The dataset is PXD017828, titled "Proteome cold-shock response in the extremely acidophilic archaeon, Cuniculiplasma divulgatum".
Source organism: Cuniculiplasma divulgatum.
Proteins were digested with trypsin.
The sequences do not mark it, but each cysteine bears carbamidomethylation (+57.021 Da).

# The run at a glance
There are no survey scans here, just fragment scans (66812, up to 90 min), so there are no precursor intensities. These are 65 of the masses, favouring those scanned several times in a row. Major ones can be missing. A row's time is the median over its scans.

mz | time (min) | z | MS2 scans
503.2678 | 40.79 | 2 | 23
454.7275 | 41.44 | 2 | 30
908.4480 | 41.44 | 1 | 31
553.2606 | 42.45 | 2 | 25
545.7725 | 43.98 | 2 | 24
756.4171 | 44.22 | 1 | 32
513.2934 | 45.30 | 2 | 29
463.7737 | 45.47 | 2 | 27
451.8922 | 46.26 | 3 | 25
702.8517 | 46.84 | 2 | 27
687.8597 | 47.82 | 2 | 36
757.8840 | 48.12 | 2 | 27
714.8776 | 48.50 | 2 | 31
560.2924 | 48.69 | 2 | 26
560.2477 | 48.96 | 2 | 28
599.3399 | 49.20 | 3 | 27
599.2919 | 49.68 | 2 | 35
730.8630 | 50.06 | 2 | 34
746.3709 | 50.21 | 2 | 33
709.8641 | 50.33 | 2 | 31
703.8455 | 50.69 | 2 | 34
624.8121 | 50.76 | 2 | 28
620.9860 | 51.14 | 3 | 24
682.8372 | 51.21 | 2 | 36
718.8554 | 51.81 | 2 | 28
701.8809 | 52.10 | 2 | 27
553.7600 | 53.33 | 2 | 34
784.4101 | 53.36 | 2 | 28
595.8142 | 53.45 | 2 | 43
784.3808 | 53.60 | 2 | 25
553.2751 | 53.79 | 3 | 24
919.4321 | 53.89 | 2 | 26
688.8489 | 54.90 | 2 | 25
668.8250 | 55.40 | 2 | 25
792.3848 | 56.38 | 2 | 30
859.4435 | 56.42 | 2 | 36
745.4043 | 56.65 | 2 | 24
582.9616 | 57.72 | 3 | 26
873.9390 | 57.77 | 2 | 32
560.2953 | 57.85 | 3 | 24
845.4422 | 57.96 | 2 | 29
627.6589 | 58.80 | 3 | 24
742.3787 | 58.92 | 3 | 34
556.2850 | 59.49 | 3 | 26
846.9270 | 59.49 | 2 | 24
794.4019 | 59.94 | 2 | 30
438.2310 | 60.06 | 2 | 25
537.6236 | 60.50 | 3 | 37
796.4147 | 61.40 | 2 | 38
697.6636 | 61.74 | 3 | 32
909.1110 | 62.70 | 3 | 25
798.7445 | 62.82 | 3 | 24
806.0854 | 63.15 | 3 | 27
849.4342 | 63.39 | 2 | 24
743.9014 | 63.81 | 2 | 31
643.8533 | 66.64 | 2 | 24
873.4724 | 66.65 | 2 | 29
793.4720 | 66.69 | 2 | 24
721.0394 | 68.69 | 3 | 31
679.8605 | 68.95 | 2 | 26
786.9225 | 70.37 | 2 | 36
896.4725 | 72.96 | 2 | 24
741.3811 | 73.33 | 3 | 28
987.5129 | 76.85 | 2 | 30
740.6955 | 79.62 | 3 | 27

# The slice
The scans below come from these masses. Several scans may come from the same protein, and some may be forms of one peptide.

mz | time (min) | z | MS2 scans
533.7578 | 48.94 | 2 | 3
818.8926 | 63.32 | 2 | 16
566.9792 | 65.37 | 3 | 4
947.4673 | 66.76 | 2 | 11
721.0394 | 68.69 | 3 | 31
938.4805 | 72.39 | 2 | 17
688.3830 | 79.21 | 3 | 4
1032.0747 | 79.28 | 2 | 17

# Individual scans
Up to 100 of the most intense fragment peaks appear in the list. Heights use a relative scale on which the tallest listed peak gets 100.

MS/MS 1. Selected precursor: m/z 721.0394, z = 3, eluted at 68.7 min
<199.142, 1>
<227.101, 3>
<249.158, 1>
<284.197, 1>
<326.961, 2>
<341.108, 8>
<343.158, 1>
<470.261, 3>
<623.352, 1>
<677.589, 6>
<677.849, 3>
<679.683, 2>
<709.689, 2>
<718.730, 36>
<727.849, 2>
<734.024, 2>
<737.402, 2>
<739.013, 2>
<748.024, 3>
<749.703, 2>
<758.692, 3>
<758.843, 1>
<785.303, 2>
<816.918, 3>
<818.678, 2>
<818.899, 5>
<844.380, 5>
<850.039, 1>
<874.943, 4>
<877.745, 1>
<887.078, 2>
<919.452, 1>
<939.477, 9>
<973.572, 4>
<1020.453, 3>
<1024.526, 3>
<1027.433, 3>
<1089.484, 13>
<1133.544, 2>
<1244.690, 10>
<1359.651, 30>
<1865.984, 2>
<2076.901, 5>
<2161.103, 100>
Matched peaks:
1020.453: y8
1133.544: y9 +I
1359.651: y11 +PE
874.943: y14^2 +LYI
939.477: y15^2 +E
1024.526: y17^2 +GI
284.197: b3 +LGI
727.849: y12-18^2
2161.103: precursor
Likeliest peptide: LGIELYIPEITENDEKER
P(correct): 0.90
Next best: none found

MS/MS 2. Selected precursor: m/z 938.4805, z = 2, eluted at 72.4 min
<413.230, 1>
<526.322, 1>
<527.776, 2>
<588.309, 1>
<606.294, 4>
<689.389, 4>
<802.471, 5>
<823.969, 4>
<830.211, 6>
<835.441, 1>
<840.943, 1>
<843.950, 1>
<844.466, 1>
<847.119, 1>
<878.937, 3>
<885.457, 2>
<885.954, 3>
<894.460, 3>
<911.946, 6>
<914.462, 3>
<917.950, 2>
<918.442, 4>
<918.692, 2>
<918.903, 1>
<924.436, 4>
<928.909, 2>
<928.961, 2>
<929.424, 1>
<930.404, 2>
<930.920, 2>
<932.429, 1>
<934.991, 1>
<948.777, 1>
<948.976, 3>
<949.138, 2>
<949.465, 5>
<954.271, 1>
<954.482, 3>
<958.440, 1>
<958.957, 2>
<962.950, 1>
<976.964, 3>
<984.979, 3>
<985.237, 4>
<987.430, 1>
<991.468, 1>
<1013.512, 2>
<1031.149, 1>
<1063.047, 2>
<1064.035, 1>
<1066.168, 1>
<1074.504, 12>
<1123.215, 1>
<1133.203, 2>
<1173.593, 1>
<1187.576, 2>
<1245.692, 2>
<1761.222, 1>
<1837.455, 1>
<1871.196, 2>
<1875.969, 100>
Matched peaks:
1074.504: y9
1187.576: y10 +I
526.322: b5
689.389: b6 +Y
802.471: b7 +I
1875.969: precursor
Likeliest peptide: LGIELYIPEITENDEK
P(correct): 0.60
Next best: anything else - 0.40

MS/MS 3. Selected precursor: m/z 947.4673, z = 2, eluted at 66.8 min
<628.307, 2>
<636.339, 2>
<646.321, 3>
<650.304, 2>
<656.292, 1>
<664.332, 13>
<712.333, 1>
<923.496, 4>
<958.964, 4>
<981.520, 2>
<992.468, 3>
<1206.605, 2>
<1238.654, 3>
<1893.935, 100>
Matched peaks:
1238.654: y11
656.292: b6
1893.935: precursor
Likeliest peptide: SNDPELGIDQYGTMLLK
P(correct): 0.60
Next best: anything else - 0.40

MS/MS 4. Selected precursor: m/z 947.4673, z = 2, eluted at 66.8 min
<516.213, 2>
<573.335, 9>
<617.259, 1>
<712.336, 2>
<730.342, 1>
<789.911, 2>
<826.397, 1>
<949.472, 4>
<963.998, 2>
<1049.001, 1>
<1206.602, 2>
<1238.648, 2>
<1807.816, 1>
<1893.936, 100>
Matched peaks:
1238.648: y11
826.397: b8
1893.936: precursor
Likeliest peptide: SNDPELGIDQYGTMLLK
P(correct): 0.60
Next best: anything else - 0.40

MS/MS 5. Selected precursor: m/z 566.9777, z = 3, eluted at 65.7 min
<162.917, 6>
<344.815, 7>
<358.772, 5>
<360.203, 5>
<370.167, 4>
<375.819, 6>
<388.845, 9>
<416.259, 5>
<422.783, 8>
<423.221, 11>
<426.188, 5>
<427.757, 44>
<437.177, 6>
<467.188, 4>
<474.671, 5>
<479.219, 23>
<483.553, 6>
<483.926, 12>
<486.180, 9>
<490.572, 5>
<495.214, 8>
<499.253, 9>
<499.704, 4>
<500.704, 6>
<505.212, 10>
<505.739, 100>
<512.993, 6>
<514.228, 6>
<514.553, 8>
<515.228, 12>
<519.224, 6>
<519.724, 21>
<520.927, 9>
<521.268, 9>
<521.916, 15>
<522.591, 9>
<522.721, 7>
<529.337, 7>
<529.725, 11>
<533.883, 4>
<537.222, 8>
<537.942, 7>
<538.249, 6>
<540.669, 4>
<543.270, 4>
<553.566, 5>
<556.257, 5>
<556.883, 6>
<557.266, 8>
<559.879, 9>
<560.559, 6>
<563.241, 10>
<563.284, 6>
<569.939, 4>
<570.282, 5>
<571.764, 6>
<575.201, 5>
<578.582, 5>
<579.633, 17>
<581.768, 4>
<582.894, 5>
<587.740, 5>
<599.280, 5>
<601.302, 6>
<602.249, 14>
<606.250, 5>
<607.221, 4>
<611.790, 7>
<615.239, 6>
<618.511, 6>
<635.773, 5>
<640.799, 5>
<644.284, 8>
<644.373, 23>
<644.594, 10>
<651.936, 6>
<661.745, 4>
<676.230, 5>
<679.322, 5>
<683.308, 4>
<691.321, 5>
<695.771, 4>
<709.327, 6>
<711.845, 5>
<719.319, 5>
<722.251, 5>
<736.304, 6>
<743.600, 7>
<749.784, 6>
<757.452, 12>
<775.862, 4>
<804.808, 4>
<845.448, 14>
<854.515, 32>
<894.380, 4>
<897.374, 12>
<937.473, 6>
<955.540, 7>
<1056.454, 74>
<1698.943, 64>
Matched peaks:
416.259: y3 +IQR
529.337: y4 +L
644.373: y5 +D
757.452: y6 +L
854.515: y7 +P
427.757: y7^2
955.540: y8 +T
845.448: b7
423.221: b7^2
1698.943: precursor
Likeliest peptide: FKEEPLTPLDLIQR
P(correct): 0.90
Next best: none found

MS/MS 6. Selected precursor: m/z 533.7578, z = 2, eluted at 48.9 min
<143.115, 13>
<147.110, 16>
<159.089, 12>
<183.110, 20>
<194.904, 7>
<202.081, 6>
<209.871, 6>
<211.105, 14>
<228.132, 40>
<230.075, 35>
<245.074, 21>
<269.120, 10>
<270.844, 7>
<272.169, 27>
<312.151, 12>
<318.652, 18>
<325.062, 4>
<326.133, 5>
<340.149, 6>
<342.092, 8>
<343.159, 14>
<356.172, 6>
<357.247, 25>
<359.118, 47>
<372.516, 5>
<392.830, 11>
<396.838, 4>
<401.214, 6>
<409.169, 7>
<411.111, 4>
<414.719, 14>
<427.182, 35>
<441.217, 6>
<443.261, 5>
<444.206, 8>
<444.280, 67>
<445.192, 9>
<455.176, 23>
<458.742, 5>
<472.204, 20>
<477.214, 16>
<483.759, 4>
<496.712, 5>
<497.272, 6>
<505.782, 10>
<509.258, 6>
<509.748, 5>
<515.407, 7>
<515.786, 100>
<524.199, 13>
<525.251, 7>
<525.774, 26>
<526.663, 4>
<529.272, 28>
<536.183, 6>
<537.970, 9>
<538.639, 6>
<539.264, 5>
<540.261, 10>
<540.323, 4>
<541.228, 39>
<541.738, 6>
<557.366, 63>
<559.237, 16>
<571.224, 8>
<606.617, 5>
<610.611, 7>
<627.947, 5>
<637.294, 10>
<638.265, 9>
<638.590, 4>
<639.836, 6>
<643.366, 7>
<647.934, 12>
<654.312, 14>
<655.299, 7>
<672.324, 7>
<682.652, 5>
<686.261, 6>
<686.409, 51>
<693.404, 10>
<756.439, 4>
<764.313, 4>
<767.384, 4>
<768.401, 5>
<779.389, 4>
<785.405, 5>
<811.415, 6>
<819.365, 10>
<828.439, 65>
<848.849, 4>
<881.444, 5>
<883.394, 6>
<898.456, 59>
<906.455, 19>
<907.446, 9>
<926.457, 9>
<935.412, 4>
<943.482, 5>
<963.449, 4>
Matched peaks: no assignments
Likeliest peptide: not identified

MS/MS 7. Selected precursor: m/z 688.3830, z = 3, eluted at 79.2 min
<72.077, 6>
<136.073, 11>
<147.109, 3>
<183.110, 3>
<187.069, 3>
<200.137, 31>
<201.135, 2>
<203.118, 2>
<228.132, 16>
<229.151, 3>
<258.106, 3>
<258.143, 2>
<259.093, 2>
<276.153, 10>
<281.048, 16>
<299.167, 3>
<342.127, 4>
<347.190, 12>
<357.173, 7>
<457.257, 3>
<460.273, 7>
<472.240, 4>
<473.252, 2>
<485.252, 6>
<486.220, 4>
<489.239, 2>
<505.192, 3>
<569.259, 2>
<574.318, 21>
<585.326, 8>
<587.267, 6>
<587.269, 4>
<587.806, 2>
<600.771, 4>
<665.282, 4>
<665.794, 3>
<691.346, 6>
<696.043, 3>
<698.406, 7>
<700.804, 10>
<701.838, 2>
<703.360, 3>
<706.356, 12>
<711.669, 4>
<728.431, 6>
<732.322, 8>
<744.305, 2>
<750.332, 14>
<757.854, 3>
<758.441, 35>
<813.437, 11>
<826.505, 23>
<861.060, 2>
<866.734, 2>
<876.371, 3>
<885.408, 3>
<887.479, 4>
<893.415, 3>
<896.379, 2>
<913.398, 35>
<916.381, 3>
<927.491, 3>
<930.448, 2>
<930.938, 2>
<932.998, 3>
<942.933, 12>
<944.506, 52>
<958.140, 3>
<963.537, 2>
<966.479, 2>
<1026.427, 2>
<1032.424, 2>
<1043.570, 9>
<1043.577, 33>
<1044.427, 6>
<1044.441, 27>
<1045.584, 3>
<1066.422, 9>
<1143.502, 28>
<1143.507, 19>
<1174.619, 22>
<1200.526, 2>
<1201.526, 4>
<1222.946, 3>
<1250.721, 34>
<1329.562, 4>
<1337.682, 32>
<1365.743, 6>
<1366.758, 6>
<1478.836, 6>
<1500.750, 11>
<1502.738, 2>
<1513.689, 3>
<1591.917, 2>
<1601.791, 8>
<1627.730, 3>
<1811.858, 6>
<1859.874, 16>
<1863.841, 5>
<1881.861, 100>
Matched peaks:
460.273: y4
826.505: y8
1250.721: y12
1365.743: y13 +D
1478.836: y14 +I
1591.917: y15 +I
472.240: b5
585.326: b6 +I
698.406: b7 +I
813.437: b8 +D
1366.758: y13 13C
Likeliest peptide: GDSIVIIDPPMVPGLVEAIK
P(correct): 0.90
Next best: none found

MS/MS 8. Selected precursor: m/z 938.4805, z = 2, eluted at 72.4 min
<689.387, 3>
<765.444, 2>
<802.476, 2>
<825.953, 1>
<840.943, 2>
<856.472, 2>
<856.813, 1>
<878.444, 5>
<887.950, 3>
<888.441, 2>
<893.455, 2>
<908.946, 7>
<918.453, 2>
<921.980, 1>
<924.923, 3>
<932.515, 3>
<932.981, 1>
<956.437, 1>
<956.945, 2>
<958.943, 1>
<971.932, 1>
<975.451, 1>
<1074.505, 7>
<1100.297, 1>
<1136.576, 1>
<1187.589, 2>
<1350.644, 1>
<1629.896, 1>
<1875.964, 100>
Matched peaks:
1074.505: y9
1187.589: y10 +I
1350.644: y11 +Y
689.387: b6
802.476: b7 +I
1875.964: precursor
Likeliest peptide: LGIELYIPEITENDEK
P(correct): 0.60
Next best: anything else - 0.40

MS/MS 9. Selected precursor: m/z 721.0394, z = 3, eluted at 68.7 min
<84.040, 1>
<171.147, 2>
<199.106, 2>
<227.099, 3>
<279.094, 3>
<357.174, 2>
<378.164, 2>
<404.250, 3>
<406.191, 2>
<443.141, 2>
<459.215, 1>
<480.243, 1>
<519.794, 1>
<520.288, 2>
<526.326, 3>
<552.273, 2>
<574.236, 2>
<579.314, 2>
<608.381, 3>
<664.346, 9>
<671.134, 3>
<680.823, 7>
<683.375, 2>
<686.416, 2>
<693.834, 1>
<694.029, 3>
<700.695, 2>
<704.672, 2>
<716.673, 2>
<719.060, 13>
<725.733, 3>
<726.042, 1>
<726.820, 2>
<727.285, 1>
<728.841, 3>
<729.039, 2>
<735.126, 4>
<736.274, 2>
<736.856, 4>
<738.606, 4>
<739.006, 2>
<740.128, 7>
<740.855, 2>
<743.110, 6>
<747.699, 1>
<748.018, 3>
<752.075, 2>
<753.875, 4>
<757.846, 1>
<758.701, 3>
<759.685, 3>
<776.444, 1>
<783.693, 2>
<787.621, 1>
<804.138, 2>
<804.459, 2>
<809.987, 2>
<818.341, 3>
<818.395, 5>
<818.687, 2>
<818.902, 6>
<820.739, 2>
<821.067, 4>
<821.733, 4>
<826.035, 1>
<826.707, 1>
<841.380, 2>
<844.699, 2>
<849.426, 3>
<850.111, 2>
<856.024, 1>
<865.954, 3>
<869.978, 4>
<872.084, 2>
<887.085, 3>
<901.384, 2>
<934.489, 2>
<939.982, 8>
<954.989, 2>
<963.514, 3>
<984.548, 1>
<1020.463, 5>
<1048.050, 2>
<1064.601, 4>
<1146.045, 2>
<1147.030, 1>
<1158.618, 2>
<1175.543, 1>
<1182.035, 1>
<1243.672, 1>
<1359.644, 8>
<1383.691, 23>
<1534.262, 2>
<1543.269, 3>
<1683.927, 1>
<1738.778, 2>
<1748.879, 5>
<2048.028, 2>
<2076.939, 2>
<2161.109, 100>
Matched peaks:
1020.463: y8
1359.644: y11 +PEI
818.395: y13^2 +YI
1748.879: y14 +L
2048.028: y17 +GIE
526.326: b5
2161.109: precursor
818.902: y13^2 13C
Likeliest peptide: LGIELYIPEITENDEKER
P(correct): 0.90
Next best: none found

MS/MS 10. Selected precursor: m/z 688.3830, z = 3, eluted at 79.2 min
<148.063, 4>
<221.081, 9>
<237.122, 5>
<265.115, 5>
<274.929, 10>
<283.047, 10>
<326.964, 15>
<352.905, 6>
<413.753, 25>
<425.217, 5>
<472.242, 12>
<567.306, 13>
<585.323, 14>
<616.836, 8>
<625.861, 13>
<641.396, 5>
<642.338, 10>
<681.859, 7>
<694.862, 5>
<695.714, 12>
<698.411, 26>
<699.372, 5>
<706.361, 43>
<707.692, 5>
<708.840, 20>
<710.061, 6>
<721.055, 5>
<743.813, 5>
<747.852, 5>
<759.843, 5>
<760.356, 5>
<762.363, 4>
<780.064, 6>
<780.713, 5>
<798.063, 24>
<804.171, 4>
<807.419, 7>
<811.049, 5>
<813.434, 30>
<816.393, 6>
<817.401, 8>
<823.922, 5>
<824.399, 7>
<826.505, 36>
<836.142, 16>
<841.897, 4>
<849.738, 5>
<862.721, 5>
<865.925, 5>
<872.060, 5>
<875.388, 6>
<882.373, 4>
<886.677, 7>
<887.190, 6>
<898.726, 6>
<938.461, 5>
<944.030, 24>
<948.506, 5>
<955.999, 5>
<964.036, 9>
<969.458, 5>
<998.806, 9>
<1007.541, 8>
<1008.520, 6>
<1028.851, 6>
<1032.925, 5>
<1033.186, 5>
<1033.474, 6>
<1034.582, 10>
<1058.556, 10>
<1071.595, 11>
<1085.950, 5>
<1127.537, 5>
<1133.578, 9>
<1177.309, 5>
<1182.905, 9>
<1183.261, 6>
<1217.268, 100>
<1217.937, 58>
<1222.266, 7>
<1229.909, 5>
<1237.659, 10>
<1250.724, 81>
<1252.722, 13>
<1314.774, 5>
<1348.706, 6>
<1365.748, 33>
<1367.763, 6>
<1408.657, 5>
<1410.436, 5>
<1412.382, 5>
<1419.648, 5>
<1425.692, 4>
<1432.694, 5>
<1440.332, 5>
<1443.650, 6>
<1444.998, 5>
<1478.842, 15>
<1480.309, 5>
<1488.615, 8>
The same precursor as scan 7 and at about the same time. Recurring here: that scan's b5, b6, b7, b8, y8, y12, y13 and y14.
Matched peaks:
826.505: y8
413.753: y8^2
1250.724: y12
625.861: y12^2
1365.748: y13 +D
1478.842: y14 +I
472.242: b5
585.323: b6 +I
698.411: b7 +I
813.434: b8 +D
1007.541: b10 +PP
1237.659: b12 +MV
1348.706: y13-17
567.306: b6-18
Likeliest peptide: GDSIVIIDPPMVPGLVEAIK
P(correct): 0.90
Next best: none found

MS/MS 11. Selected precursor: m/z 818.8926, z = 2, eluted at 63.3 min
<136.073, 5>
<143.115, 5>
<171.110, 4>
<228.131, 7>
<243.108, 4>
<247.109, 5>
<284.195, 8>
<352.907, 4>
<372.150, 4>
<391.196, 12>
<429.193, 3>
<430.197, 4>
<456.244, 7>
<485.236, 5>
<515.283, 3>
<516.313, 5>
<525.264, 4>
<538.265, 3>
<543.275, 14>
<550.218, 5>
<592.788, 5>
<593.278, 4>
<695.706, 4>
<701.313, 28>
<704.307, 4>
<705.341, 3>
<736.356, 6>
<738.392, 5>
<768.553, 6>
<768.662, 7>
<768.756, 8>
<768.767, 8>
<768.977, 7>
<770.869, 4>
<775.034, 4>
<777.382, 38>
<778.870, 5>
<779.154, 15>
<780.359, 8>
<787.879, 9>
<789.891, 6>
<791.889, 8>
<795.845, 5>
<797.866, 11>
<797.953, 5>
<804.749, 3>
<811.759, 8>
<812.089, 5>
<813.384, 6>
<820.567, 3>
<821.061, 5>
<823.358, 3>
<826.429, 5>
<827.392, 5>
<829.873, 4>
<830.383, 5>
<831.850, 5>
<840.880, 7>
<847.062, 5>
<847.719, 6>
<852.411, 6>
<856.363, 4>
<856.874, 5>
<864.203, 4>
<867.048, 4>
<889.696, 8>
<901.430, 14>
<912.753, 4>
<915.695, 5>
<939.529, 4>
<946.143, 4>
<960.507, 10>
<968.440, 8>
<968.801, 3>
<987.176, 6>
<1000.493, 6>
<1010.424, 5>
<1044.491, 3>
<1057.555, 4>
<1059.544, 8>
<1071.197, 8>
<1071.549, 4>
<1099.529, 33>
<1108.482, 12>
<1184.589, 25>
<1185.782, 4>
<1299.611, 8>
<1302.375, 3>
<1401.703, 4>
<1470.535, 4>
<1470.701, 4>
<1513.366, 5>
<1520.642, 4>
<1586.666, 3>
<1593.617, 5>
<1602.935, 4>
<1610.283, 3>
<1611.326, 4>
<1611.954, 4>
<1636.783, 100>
Matched peaks:
704.307: y6
1099.529: y10
705.341: y12^2 +YF
228.131: b2 +IN
391.196: b3 +Y
538.265: b4 +F
1636.783: precursor
136.073: imm Y
Likeliest peptide: INYFPANIMPDEGR
P(correct): 0.90
Next best: none found

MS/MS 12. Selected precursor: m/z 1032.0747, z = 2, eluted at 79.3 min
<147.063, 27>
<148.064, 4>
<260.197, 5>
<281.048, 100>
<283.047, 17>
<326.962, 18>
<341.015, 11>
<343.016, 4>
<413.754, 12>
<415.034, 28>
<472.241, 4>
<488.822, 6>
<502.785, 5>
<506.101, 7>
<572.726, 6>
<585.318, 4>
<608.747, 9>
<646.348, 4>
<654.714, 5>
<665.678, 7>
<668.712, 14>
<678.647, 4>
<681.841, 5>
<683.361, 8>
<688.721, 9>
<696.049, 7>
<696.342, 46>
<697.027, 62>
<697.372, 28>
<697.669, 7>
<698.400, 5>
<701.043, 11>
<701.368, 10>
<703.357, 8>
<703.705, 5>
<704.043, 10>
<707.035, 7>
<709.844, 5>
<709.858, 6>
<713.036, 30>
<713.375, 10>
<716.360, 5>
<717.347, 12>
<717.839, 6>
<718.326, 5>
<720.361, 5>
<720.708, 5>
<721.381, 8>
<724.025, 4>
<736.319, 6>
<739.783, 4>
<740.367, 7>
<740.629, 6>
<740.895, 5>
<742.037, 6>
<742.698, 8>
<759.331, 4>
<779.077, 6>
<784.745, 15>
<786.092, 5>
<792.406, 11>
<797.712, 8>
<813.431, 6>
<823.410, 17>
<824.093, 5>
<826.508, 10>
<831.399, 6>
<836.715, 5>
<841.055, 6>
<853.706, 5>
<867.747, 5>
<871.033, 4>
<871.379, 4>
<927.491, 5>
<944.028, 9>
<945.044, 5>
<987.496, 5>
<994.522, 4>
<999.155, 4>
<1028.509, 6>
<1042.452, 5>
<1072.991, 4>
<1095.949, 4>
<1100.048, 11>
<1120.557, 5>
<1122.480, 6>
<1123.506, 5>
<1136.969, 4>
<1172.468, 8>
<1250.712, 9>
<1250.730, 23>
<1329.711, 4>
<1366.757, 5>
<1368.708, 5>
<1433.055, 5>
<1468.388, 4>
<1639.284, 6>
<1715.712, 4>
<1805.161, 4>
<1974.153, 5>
The same neutral mass as scan 7, in a different charge state and at about the same time. Shared peaks include scan 7's b5, b6, b7, b8, y8 and y12.
Matched peaks:
260.197: y2 +IK
826.508: y8
1250.712: y12
472.241: b5
585.318: b6 +I
698.400: b7 +I
813.431: b8 +D
1120.557: b11-18
Likeliest peptide: GDSIVIIDPPMVPGLVEAIK
P(correct): 0.90
Next best: none found

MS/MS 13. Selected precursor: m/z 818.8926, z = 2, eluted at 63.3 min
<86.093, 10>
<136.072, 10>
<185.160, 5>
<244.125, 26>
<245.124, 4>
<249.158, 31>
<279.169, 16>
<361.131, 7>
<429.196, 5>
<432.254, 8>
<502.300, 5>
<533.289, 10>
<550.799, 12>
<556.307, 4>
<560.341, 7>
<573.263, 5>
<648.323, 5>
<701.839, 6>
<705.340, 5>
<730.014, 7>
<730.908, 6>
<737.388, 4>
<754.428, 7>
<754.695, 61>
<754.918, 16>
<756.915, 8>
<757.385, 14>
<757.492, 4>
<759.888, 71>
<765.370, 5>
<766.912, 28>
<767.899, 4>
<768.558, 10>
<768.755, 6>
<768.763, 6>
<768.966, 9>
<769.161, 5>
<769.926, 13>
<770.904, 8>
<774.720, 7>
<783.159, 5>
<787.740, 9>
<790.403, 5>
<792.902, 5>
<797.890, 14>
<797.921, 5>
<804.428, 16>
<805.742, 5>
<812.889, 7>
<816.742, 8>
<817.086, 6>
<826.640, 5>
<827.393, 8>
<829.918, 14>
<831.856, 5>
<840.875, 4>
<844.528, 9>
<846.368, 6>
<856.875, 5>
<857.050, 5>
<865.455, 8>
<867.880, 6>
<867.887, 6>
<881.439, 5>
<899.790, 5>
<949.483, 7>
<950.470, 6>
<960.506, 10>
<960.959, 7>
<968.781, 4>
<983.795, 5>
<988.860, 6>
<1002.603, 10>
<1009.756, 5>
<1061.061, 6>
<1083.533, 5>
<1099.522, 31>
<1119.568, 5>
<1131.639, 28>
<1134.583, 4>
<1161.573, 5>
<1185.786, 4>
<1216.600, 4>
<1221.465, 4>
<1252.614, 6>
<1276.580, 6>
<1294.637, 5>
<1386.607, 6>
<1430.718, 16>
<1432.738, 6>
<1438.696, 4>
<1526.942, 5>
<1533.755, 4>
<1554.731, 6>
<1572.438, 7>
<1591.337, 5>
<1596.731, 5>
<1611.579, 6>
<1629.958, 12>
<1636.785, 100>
Matched peaks:
573.263: y5
1099.522: y10
705.340: y12^2 +YF
1161.573: b10
1276.580: b11 +D
1636.785: precursor
Likeliest peptide: INYFPANIMPDEGR
P(correct): 0.90
Next best: none found

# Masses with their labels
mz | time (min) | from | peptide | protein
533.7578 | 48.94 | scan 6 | no label | -
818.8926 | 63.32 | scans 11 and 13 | INYFPANIMPDEGR | Metallo-beta-lactamase superfamily enzyme (A0A1N5STY5)
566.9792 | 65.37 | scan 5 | FKEEPLTPLDLIQR | Type II secretion system ATPase subunit (A0A1R4A6H3)
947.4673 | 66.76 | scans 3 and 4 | SNDPELGIDQYGTMLLK (uncertain) | Metallo-beta-lactamase superfamily enzyme (A0A1N5STY5), if the peptide is right
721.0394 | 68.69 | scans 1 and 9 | LGIELYIPEITENDEKER | Metallo-beta-lactamase superfamily enzyme (A0A1N5STY5)
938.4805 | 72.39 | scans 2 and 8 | LGIELYIPEITENDEK (uncertain) | Metallo-beta-lactamase superfamily enzyme (A0A1N5STY5), if the peptide is right
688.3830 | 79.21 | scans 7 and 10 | GDSIVIIDPPMVPGLVEAIK | Metallo-beta-lactamase superfamily enzyme (A0A1N5STY5)
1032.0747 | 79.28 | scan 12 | GDSIVIIDPPMVPGLVEAIK | Metallo-beta-lactamase superfamily enzyme (A0A1N5STY5)

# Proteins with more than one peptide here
- Scans 1, 7, 9, 10, 11, 12 and 13: 3 peptides of Metallo-beta-lactamase superfamily enzyme (CSP5_0353, A0A1N5STY5). These scans cover residues 31-50, 76-93 and 156-169 of its 203 residues. Scans 2, 3, 4 and 8 may belong here too.